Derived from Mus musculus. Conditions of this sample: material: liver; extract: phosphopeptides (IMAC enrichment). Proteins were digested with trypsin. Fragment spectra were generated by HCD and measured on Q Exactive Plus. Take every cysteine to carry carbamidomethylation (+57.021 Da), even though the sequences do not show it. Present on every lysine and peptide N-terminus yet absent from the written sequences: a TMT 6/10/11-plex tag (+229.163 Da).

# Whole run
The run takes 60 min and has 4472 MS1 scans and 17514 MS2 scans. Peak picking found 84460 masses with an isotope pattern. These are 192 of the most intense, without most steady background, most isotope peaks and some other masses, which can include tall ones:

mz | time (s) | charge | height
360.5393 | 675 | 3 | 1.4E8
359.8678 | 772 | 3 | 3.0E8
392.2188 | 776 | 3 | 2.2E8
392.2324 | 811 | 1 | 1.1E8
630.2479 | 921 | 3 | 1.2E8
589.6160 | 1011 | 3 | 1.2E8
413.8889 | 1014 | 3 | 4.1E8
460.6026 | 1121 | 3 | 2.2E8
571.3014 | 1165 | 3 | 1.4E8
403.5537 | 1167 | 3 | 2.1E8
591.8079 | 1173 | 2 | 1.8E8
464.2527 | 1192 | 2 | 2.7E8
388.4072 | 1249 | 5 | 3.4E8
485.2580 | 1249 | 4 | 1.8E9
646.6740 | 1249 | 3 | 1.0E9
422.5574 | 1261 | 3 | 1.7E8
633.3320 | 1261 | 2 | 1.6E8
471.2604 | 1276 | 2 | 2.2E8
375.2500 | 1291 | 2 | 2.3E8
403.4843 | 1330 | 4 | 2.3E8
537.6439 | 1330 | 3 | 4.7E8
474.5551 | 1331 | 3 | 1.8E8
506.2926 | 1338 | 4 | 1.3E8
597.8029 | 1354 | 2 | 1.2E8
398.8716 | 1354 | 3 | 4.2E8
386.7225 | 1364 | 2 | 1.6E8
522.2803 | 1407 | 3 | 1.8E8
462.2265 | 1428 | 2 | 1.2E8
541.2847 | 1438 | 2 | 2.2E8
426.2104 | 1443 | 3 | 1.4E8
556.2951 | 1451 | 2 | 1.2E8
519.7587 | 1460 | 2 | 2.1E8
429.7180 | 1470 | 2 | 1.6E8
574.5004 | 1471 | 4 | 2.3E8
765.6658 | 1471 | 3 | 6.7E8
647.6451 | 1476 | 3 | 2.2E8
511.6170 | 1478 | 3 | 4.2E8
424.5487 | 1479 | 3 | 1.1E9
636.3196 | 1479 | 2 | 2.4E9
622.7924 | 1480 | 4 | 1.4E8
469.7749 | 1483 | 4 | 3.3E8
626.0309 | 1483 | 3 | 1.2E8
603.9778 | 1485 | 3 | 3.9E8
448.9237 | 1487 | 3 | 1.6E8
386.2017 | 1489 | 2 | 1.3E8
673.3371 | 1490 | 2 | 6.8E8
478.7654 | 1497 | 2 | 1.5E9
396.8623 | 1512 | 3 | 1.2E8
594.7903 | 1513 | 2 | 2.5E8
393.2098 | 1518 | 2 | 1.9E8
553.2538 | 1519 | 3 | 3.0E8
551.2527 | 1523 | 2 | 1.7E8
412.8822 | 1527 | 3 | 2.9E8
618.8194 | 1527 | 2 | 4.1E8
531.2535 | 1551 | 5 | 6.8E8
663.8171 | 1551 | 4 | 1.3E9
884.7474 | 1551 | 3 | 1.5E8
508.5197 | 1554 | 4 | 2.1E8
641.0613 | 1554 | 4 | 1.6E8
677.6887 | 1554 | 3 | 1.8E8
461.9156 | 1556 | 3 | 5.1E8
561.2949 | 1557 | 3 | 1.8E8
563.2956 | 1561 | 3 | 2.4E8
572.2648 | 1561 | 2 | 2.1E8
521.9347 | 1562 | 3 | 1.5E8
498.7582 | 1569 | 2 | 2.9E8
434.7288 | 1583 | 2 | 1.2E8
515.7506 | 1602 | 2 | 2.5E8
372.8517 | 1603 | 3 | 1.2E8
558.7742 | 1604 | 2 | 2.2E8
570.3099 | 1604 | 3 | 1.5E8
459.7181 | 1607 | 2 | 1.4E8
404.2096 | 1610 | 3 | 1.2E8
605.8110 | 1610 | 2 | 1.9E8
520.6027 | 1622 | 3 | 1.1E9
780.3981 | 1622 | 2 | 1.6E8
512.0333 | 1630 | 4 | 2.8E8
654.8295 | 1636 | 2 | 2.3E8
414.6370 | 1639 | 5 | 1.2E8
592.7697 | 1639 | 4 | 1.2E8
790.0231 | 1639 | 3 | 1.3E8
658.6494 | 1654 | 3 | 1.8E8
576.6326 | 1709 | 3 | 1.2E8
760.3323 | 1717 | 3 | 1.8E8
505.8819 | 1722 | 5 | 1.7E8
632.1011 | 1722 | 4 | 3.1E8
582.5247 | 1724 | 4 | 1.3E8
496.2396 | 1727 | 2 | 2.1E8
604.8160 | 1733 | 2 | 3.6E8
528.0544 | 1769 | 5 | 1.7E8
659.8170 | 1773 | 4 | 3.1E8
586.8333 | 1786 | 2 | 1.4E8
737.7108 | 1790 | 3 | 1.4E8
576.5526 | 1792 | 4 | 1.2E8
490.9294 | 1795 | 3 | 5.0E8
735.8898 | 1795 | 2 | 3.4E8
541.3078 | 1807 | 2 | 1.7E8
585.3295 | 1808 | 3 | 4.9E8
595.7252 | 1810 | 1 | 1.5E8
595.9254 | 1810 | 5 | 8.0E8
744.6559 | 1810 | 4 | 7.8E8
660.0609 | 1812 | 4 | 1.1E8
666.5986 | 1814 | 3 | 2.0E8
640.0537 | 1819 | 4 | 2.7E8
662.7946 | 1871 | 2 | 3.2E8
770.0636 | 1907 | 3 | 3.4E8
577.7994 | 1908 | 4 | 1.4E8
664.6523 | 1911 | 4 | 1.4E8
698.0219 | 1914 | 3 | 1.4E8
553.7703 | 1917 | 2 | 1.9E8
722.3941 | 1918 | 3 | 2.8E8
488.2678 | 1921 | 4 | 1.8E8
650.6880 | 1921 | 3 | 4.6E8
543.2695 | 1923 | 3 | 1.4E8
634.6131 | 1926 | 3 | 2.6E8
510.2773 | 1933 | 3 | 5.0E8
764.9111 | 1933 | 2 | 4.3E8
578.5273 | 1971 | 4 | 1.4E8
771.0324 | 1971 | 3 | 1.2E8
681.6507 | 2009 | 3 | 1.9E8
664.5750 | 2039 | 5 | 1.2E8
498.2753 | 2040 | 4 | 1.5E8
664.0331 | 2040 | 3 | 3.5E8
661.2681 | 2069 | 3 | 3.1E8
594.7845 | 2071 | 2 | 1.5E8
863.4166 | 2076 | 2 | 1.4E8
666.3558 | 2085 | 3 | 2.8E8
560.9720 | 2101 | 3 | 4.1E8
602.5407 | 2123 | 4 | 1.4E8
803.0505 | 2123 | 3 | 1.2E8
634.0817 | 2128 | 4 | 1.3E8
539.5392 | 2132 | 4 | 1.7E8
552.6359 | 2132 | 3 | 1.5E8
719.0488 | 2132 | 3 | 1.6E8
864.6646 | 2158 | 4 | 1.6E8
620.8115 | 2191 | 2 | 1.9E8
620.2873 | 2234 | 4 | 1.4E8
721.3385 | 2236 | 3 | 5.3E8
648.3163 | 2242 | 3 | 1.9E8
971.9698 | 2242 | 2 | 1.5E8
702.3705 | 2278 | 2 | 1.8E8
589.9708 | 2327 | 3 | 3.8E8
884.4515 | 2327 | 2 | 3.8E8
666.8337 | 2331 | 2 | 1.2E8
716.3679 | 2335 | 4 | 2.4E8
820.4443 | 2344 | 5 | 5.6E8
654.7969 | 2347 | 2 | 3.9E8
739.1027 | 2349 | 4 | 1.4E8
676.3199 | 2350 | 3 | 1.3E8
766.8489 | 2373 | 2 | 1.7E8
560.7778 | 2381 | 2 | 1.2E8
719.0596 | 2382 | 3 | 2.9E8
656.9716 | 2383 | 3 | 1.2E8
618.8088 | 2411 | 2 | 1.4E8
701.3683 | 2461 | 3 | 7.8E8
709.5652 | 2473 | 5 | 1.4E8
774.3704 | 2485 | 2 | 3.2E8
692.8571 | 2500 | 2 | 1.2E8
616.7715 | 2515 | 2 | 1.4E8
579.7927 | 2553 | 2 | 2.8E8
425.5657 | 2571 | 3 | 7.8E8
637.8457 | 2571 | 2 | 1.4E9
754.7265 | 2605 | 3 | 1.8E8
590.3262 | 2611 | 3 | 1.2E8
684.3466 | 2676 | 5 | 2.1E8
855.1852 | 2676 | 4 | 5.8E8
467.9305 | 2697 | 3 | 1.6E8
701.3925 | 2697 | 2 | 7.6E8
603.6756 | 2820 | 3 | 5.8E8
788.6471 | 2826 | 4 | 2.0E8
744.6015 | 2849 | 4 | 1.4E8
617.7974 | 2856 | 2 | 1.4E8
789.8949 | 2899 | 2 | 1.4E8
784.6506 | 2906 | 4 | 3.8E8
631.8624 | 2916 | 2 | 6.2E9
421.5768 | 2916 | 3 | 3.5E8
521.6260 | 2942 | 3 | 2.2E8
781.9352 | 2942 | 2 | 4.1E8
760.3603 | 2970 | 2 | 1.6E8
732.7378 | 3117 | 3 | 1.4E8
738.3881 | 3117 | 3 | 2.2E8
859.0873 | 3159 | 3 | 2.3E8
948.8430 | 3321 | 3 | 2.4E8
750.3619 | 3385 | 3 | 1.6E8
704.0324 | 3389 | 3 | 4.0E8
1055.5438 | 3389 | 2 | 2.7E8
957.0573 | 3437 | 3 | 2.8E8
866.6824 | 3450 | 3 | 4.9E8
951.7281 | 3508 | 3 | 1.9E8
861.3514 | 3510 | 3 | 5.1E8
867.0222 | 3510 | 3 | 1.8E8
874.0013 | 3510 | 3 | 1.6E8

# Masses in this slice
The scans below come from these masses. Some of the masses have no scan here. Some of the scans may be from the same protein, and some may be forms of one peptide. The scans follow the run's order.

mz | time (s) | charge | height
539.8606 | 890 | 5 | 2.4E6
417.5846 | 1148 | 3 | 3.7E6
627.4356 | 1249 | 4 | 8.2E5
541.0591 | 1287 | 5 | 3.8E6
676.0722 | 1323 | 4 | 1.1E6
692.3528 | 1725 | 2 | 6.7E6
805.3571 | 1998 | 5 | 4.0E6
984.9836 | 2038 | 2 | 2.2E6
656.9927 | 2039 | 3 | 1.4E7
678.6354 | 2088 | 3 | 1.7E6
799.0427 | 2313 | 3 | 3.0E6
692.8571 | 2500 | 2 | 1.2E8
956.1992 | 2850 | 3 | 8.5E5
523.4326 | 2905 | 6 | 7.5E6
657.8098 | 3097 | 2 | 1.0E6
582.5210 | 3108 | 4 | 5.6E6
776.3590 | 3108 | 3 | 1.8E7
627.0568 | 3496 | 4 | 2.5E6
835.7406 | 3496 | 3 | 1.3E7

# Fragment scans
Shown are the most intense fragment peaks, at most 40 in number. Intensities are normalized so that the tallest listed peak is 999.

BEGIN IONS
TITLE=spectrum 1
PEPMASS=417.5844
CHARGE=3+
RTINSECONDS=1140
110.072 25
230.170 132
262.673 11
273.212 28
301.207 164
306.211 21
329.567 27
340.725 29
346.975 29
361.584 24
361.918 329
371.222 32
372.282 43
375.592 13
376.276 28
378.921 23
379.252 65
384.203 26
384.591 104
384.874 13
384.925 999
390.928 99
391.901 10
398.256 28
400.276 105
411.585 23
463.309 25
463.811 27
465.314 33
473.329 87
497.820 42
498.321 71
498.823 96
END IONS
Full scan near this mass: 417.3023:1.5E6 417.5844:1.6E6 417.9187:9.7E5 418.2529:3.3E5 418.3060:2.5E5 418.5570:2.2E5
Ion assignments: none made
Best match: no peptide assigned

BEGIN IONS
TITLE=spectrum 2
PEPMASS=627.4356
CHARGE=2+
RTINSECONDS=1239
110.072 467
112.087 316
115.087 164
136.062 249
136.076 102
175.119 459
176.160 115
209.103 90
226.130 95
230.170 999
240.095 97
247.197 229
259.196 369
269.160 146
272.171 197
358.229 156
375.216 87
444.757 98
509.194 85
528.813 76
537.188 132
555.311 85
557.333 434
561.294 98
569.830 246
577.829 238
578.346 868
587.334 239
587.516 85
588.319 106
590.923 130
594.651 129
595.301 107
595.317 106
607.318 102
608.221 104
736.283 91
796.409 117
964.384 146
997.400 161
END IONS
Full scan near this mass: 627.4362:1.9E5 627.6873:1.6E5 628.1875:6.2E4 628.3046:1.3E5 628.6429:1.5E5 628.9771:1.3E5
Ion assignments: none made
Best match: no peptide assigned

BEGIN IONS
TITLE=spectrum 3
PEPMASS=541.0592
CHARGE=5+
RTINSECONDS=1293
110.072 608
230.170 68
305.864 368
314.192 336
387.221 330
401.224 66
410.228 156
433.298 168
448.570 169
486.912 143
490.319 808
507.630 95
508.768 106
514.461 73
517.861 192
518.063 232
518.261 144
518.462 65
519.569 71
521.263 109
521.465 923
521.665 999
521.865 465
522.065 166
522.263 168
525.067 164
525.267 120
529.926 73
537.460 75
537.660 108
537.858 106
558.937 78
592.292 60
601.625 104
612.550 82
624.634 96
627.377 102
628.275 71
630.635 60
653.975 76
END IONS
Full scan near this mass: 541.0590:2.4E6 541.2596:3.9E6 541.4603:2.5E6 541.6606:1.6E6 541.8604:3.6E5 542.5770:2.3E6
Ion assignments:
| m/z | ion |
|---|---|
| 433.298 | y2 |
| 490.319 | y3 |
| 627.377 | y4 |
| 314.192 | y4^2 |
| 401.224 | y6^2 |
| 508.768 | y8^2 |
| 305.864 | b4^3 |
| 387.221 | b6^3 |
| 519.569 | b9^3 |
| 521.465 | p-H3PO4^5 |
| 537.460 | p-H2O^5 |
| 110.072 | H immonium |
| 230.170 | tag ion |
| 521.665 | p-H3PO4^5 M+1 |
| 521.865 | p-H3PO4^5 M+2 |
| 522.065 | p-H3PO4^5 M+3 |
| 537.660 | p-H2O^5 M+1 |
| 537.858 | p-H2O^5 M+2 |
Best match: GRKDEDS[Phospho]DDESQSSHGGK
Assignment confidence: moderate
Next best: GRKDEDSDDES[Phospho]QSSHGGK (very low)
From: E3 UFM1-protein ligase 1 (Ufl1, Q8CCJ3)

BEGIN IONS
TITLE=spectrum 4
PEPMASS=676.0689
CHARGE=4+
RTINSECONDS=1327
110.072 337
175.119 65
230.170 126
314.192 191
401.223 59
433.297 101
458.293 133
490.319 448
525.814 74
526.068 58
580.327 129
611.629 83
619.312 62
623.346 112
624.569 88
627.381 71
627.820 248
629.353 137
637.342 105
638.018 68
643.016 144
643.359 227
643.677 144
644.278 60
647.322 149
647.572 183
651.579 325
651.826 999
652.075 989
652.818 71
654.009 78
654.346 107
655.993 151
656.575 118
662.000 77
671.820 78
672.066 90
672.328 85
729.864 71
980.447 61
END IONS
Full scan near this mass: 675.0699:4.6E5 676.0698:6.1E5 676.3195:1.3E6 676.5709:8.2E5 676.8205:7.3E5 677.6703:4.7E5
Ion assignments:
| m/z | ion |
|---|---|
| 433.297 | y2 |
| 490.319 | y3 |
| 627.381 | y4 |
| 314.192 | y4^2 |
| 401.223 | y6^2 |
| 458.293 | b4^2 |
| 580.327 | b6^2 |
| 729.864 | b9-H3PO4^2 |
| 651.579 | p-H3PO4^4 |
| 671.820 | p-NH3^4 |
| 110.072 | H immonium |
| 230.170 | tag ion |
| 672.066 | p-NH3^4 M+1 |
Best match: GRKDEDS[Phospho]DDESQSSHGGK
Assignment confidence: moderate
Next best: n/a
From: E3 UFM1-protein ligase 1 (Ufl1, Q8CCJ3), if the peptide is right

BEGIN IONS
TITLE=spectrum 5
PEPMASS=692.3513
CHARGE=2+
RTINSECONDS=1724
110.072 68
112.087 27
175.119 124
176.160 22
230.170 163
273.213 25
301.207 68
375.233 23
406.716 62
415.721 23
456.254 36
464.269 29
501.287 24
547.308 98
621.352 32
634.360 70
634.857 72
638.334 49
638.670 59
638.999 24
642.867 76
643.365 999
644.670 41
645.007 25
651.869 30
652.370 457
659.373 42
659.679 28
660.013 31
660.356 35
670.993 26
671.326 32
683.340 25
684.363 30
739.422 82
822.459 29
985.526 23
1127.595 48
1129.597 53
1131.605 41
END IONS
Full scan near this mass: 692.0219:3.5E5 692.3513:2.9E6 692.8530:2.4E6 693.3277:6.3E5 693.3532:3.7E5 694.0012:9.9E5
Ion assignments:
| m/z | ion |
|---|---|
| 175.119 | y1 |
| 375.233 | y3 |
| 739.422 | y6 |
| 301.207 | b1 |
| 464.269 | b2 |
| 822.459 | y7-H3PO4 |
| 985.526 | y8-H3PO4 |
| 547.308 | b3-H3PO4 |
| 684.363 | b4-H3PO4 |
| 406.716 | b5-H3PO4^2 |
| 456.254 | b6-H3PO4^2 |
| 273.213 | a1 |
| 643.365 | p-H3PO4^2 |
| 683.340 | p-H2O^2 |
| 110.072 | H immonium |
| 112.087 | R-NH3 immonium |
| 230.170 | tag ion |
Best match: AYT[Phospho]HQVVTR
Assignment confidence: very high
Next best: n/a
From: Cyclin-dependent kinase 7 (Cdk7, Q03147)

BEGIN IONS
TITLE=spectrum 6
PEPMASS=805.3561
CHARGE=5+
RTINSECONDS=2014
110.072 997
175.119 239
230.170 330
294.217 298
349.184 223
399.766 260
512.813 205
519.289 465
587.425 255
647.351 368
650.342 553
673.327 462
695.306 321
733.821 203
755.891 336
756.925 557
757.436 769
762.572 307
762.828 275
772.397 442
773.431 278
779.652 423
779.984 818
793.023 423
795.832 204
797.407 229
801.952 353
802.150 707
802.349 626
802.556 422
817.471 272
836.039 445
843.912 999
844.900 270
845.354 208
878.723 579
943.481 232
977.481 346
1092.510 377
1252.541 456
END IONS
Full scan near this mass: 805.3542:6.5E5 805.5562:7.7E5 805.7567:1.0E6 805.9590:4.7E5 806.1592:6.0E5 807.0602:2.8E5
Ion assignments:
| m/z | ion |
|---|---|
| 175.119 | y1 |
| 349.184 | y3 |
| 519.289 | y5 |
| 647.351 | y6 |
| 977.481 | y9 |
| 1092.510 | y10 |
| 1252.541 | y11 |
| 695.306 | y12^2 |
| 779.652 | y20^3 |
| 587.425 | b1 |
| 294.217 | b1^2 |
| 399.766 | b3^2 |
| 512.813 | b5^2 |
| 650.342 | b7^2 |
| 843.912 | b11^2 |
| 793.023 | b17^3 |
| 836.039 | b18^3 |
| 878.723 | b19^3 |
| 801.952 | p-NH3^5 |
| 110.072 | H immonium |
| 230.170 | tag ion |
| 779.984 | y20^3 M+1 |
| 802.150 | p-NH3^5 M+1 |
| 802.349 | p-NH3^5 M+2 |
| 802.556 | p-NH3^5 M+3 |
Best match: KPNPECDGQSDCRDGSDEQHCDCGLQGLSSR
Assignment confidence: very high
Next best: n/a
From: Transmembrane protease serine 6 (Tmprss6, Q9DBI0)

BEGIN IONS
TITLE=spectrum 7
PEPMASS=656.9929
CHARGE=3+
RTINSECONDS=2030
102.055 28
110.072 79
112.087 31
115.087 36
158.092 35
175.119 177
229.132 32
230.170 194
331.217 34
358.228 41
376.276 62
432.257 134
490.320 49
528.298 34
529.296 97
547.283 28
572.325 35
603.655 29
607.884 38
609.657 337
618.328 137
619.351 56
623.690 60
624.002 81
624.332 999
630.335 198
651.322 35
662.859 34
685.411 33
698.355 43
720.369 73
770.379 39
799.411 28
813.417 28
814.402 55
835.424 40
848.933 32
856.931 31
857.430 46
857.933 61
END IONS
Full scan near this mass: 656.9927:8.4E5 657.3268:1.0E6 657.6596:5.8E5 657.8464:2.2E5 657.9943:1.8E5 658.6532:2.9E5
Ion assignments:
| m/z | ion |
|---|---|
| 175.119 | y1 |
| 432.257 | y4 |
| 547.283 | y5 |
| 331.217 | b1 |
| 572.325 | b4 |
| 685.411 | b5 |
| 529.296 | b8^2 |
| 158.092 | y1-NH3 |
| 229.132 | y2-NH3 |
| 814.402 | y8-H3PO4 |
| 662.859 | b11-H3PO4^2 |
| 720.369 | b12-H3PO4^2 |
| 813.417 | b14-H3PO4^2 |
| 848.933 | b15-H3PO4^2 |
| 624.332 | p-H3PO4^3 |
| 651.322 | p-NH3^3 |
| 102.055 | E immonium |
| 112.087 | R-NH3 immonium |
| 230.170 | tag ion |
Best match: TGPSLSERPTS[Phospho]DSVAR
Assignment confidence: low
Next best: TGPSLSERPT[Phospho]SDSVAR (low)
From: Ras association domain-containing protein 8 (Rassf8, Q8CJ96)

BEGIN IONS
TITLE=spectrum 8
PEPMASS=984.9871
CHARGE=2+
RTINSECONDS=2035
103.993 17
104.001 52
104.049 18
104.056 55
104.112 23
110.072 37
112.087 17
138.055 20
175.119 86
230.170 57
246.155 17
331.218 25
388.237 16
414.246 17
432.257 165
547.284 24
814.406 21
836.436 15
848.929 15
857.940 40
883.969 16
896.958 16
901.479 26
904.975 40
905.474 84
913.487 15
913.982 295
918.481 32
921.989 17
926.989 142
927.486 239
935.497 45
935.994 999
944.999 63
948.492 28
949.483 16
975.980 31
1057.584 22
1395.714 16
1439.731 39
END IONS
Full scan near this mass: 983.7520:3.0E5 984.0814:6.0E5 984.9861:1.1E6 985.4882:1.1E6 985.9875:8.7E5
Ion assignments:
| m/z | ion |
|---|---|
| 175.119 | y1 |
| 246.155 | y2 |
| 432.257 | y4 |
| 547.284 | y5 |
| 331.218 | b1 |
| 388.237 | b2 |
| 901.479 | b7 |
| 1057.584 | b8 |
| 414.246 | y4-H2O |
| 814.406 | y8-H3PO4 |
| 1439.731 | b12-H3PO4 |
| 935.994 | p-H3PO4^2 |
| 975.980 | p-H2O^2 |
| 112.087 | R-NH3 immonium |
| 230.170 | tag ion |
Best match: TGPSLSERPTS[Phospho]DSVAR
Assignment confidence: moderate
Next best: TGPSLSERPT[Phospho]SDSVAR (very low)
From: Ras association domain-containing protein 8 (Rassf8, Q8CJ96)

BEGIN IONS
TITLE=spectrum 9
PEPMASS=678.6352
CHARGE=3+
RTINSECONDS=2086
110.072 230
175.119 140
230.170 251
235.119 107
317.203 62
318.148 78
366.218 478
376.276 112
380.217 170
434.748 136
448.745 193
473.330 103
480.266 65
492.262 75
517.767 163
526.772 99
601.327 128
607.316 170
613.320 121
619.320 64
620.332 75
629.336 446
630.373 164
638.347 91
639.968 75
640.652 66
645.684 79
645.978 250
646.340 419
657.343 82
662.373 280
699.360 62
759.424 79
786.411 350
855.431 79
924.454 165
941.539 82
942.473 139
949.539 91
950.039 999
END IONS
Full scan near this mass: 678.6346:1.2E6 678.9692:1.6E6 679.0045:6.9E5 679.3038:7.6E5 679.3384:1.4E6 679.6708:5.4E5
Ion assignments:
| m/z | ion |
|---|---|
| 175.119 | y1 |
| 786.411 | y7 |
| 317.203 | b1 |
| 480.266 | b2 |
| 855.431 | y8-H3PO4 |
| 942.473 | y9-H3PO4 |
| 662.373 | b4-H3PO4 |
| 759.424 | b5-H3PO4 |
| 448.745 | b6-H3PO4^2 |
| 492.262 | b7-H3PO4^2 |
| 645.978 | p-H3PO4^3 |
| 110.072 | H immonium |
| 230.170 | tag ion |
Best match: SYIS[Phospho]PHSS[Phospho]PSQTPTR
Assignment confidence: very high
Next best: n/a
From: Autophagy related 2B (Atg2b, A0A1Y7VNP1)

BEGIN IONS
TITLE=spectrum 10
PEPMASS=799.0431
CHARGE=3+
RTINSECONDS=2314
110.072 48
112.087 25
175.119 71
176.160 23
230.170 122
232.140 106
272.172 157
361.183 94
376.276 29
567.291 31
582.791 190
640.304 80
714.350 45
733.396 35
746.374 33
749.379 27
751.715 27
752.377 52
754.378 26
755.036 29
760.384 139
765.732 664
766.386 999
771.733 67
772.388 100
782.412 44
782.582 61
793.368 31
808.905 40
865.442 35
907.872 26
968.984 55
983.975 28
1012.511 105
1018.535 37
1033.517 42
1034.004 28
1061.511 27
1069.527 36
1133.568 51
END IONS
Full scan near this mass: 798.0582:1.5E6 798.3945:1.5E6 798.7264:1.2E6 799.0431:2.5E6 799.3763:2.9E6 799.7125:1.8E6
Ion assignments:
| m/z | ion |
|---|---|
| 175.119 | y1 |
| 232.140 | y2 |
| 361.183 | y3 |
| 582.791 | y10^2 |
| 640.304 | y11^2 |
| 1018.535 | b5-H3PO4 |
| 1133.568 | b6-H3PO4 |
| 567.291 | b6-H3PO4^2 |
| 968.984 | b13-H3PO4^2 |
| 766.386 | p-H3PO4^3 |
| 793.368 | p-NH3^3 |
| 112.087 | R-NH3 immonium |
| 230.170 | tag ion |
Best match: SKS[Phospho]CDDGLNTFRDEGR
Assignment confidence: low
Next best: S[Phospho]KSCDDGLNTFRDEGR (low)
From: Rho GTPase-activating protein 23 (Arhgap23, Q69ZH9)

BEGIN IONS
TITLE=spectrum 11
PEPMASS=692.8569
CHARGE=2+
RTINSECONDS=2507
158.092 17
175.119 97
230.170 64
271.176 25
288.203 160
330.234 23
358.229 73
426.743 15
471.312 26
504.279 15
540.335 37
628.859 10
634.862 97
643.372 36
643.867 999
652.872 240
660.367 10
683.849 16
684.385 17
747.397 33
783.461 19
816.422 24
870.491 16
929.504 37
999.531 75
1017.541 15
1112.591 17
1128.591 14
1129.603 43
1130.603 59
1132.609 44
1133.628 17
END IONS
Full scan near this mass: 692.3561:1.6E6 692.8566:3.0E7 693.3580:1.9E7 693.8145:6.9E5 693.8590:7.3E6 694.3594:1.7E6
Ion assignments:
| m/z | ion |
|---|---|
| 175.119 | y1 |
| 288.203 | y2 |
| 504.279 | y4 |
| 660.367 | y6 |
| 747.397 | y7 |
| 358.229 | b1 |
| 471.312 | b2 |
| 158.092 | y1-NH3 |
| 271.176 | y2-NH3 |
| 816.422 | y8-H3PO4 |
| 929.504 | y9-H3PO4 |
| 540.335 | b3-H3PO4 |
| 684.385 | b5-H3PO4 |
| 783.461 | b6-H3PO4 |
| 870.491 | b7-H3PO4 |
| 999.531 | b8-H3PO4 |
| 330.234 | a1 |
| 643.867 | p-H3PO4^2 |
| 683.849 | p-H2O^2 |
| 230.170 | tag ion |
Best match: QLS[Phospho]SGVSEIR
Assignment confidence: very high
Next best: n/a
From: Heat shock protein beta-1 (Hspb1, P14602)

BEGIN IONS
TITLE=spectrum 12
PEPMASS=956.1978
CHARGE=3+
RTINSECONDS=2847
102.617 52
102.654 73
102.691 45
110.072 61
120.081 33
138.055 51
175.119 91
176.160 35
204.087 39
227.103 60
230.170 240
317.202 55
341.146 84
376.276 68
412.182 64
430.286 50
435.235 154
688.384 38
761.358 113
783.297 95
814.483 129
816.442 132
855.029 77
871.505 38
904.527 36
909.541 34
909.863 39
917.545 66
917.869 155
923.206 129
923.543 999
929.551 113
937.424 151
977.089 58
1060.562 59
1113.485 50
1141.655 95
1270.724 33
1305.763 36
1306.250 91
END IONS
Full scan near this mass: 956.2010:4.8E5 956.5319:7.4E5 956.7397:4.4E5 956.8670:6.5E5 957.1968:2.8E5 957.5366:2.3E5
Ion assignments:
| m/z | ion |
|---|---|
| 175.119 | y1 |
| 317.202 | b1 |
| 430.286 | b2 |
| 688.384 | b5 |
| 816.442 | b6 |
| 1060.562 | b8 |
| 814.483 | b11^2 |
| 1141.655 | y8-H3PO4 |
| 855.029 | y11-H3PO4^2 |
| 977.089 | y13-H3PO4^2 |
| 923.543 | p-H3PO4^3 |
| 120.081 | F immonium |
| 230.170 | tag ion |
Best match: SIGSNQPFPIKPLSES[Phospho]KNR
Assignment confidence: low
Next best: SIGSNQPFPIKPLS[Phospho]ESKNR (low)
From: Palmitoyltransferase ZDHHC20 (Zdhhc20, Q5Y5T1)

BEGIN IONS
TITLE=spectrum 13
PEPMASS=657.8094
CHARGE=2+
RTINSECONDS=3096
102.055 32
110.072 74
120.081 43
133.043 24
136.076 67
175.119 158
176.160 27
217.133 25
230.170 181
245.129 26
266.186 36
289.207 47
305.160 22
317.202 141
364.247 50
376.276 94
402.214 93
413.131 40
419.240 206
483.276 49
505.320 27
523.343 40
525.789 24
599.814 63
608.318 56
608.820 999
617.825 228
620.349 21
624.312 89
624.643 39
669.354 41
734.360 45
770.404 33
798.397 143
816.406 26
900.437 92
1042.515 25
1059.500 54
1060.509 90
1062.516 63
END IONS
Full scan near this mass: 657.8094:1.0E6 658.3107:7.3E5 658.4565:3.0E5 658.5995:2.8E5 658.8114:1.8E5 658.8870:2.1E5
Ion assignments:
| m/z | ion |
|---|---|
| 175.119 | y1 |
| 419.240 | y3 |
| 734.360 | y5 |
| 317.202 | b1 |
| 305.160 | y2-NH3 |
| 402.214 | y3-NH3 |
| 900.437 | y7-H3PO4 |
| 483.276 | b3-H3PO4 |
| 669.354 | b4-H3PO4 |
| 798.397 | b5-H3PO4 |
| 1042.515 | b7-H3PO4 |
| 289.207 | a1 |
| 608.820 | p-H3PO4^2 |
| 217.133 | internal-PF-CO |
| 245.129 | internal-PF |
| 102.055 | E immonium |
| 120.081 | F immonium |
| 230.170 | tag ion |
Best match: SPS[Phospho]WEPFR
Assignment confidence: very high
Next best: n/a
From: Heat shock protein beta-1 (Hspb1, P14602)

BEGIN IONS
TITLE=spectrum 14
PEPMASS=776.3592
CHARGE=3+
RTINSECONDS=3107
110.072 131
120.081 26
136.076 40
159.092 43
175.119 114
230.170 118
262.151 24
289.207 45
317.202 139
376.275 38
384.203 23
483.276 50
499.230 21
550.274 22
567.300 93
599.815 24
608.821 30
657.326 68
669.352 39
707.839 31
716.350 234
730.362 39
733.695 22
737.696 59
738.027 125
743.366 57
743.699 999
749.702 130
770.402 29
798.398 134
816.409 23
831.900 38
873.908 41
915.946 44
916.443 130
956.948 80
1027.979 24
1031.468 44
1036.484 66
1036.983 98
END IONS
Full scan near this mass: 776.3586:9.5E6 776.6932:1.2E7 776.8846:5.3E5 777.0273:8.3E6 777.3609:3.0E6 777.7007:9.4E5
Ion assignments:
| m/z | ion |
|---|---|
| 175.119 | y1 |
| 262.151 | y2 |
| 567.300 | y5 |
| 730.362 | y6 |
| 916.443 | y7 |
| 1031.468 | y8 |
| 716.350 | y11^2 |
| 873.908 | y13^2 |
| 317.202 | b1 |
| 550.274 | y5-NH3 |
| 707.839 | y11-NH3^2 |
| 956.948 | y15-H3PO4^2 |
| 483.276 | b3-H3PO4 |
| 669.352 | b4-H3PO4 |
| 798.398 | b5-H3PO4 |
| 599.815 | b8-H3PO4^2 |
| 657.326 | b9-H3PO4^2 |
| 831.900 | b11-H3PO4^2 |
| 915.946 | b13-H3PO4^2 |
| 1027.979 | b15-H3PO4^2 |
| 289.207 | a1 |
| 743.699 | p-H3PO4^3 |
| 110.072 | H immonium |
| 120.081 | F immonium |
| 136.076 | Y immonium |
| 159.092 | W immonium |
| 230.170 | tag ion |
Best match: SPS[Phospho]WEPFRDWYPAHSR
Assignment confidence: very high
Next best: n/a
From: Heat shock protein beta-1 (Hspb1, P14602)

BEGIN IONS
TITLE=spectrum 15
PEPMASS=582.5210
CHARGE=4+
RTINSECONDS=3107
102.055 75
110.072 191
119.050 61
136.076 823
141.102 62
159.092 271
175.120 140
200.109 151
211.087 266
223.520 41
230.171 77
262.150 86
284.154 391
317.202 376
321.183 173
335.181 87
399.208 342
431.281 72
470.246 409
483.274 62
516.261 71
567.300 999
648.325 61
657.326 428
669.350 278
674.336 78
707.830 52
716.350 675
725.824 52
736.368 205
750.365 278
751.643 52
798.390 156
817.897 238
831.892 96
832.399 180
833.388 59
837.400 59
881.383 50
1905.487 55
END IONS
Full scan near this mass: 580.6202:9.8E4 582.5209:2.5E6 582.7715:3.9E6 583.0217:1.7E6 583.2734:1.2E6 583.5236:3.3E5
The same neutral mass as scan 14, at another charge and at about the same time. The peaks in common include scan 14's b1, y1, y2, y5 and y11^2.
Ion assignments:
| m/z | ion |
|---|---|
| 175.120 | y1 |
| 262.150 | y2 |
| 399.208 | y3 |
| 200.109 | y3^2 |
| 470.246 | y4 |
| 567.300 | y5 |
| 284.154 | y5^2 |
| 716.350 | y11^2 |
| 317.202 | b1 |
| 707.830 | y11-NH3^2 |
| 483.274 | b3-H3PO4 |
| 669.350 | b4-H3PO4 |
| 657.326 | b9-H3PO4^2 |
| 750.365 | b10-H3PO4^2 |
| 831.892 | b11-H3PO4^2 |
| 102.055 | E immonium |
| 110.072 | H immonium |
| 136.076 | Y immonium |
| 159.092 | W immonium |
| 230.171 | tag ion |
| 832.399 | b11-H3PO4^2 M+1 |
Best match: SPS[Phospho]WEPFRDWYPAHSR
Assignment confidence: high
Next best: S[Phospho]PSWEPFRDWYPAHSR (very low)
From: Heat shock protein beta-1 (Hspb1, P14602)

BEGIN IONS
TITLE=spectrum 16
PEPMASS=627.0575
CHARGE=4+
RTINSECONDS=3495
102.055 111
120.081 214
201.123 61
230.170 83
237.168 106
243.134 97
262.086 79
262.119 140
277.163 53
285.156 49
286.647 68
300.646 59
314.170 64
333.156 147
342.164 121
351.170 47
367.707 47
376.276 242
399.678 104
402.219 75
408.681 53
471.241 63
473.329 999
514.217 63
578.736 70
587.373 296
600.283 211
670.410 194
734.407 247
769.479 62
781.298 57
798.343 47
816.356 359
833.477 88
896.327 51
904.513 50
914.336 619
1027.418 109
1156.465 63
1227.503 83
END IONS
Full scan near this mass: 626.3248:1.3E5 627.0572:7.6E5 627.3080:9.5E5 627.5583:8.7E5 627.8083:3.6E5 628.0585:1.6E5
Ion assignments:
| m/z | ion |
|---|---|
| 376.276 | y1 |
| 473.329 | y2 |
| 237.168 | y2^2 |
| 587.373 | y3 |
| 734.407 | y4 |
| 367.707 | y4^2 |
| 833.477 | y5 |
| 904.513 | y6 |
| 402.219 | b2 |
| 914.336 | b6 |
| 1027.418 | b7 |
| 1156.465 | b8 |
| 1227.503 | b9 |
| 670.410 | y4-CH4SO |
| 769.479 | y5-CH4SO |
| 471.241 | b3-H3PO4 |
| 600.283 | b4-H3PO4 |
| 781.298 | b5-H2O |
| 816.356 | b6-H3PO4 |
| 896.327 | b6-H2O |
| 243.134 | internal-LE |
| 262.086 | internal-M[Oxidation]N |
| 262.119 | internal-FN |
| 285.156 | internal-NAV |
| 314.170 | internal-LEA |
| 333.156 | internal-FNA |
| 102.055 | E immonium |
| 120.081 | F immonium |
| 230.170 | tag ion |
Best match: GDS[Phospho]ETDLEALFNAVM[Oxidation]NPK
Assignment confidence: very high
Next best: n/a
From: Transcriptional coactivator YAP1 (Yap1, P46938)

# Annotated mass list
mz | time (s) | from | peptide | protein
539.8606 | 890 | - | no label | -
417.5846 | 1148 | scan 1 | no label | -
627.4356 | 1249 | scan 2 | no label | -
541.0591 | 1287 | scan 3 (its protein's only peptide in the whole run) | GRKDEDS[Phospho]DDESQSSHGGK (site uncertain) | Ufl1 (rests on one peptide)
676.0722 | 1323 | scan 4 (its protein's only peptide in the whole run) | GRKDEDS[Phospho]DDESQSSHGGK (uncertain) | Ufl1, if the peptide is right (rests on one peptide)
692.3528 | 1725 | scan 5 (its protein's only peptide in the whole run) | AYT[Phospho]HQVVTR | Cdk7 (rests on one peptide)
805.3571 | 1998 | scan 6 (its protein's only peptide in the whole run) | KPNPECDGQSDCRDGSDEQHCDCGLQGLSSR | Tmprss6 (rests on one peptide)
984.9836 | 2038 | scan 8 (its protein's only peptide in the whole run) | TGPSLSERPTS[Phospho]DSVAR (site uncertain) | Rassf8 (rests on one peptide)
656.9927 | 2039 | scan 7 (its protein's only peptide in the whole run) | TGPSLSERPTS[Phospho]DSVAR (site uncertain) | Rassf8 (rests on one peptide)
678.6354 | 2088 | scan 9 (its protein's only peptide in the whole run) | SYIS[Phospho]PHSS[Phospho]PSQTPTR | Atg2b (rests on one peptide)
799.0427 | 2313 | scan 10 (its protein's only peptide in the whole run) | SKS[Phospho]CDDGLNTFRDEGR (site uncertain) | Arhgap23 (rests on one peptide)
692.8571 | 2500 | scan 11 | QLS[Phospho]SGVSEIR | Hspb1
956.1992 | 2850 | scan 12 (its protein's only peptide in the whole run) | SIGSNQPFPIKPLSES[Phospho]KNR (site uncertain) | Zdhhc20 (rests on one peptide)
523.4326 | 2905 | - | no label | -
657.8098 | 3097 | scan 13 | SPS[Phospho]WEPFR | Hspb1
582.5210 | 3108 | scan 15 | SPS[Phospho]WEPFRDWYPAHSR (site uncertain) | Hspb1
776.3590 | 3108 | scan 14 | SPS[Phospho]WEPFRDWYPAHSR | Hspb1
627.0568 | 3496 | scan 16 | GDS[Phospho]ETDLEALFNAVM[Oxidation]NPK | Yap1
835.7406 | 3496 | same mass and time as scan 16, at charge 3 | GDS[Phospho]ETDLEALFNAVM[Oxidation]NPK | Yap1

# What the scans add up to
- Scans 11, 13, 14 and 15: 3 peptides of Heat shock protein beta-1 (Hspb1, P14602). These scans cover residues 13-28 and 84-93 of its 209 residues.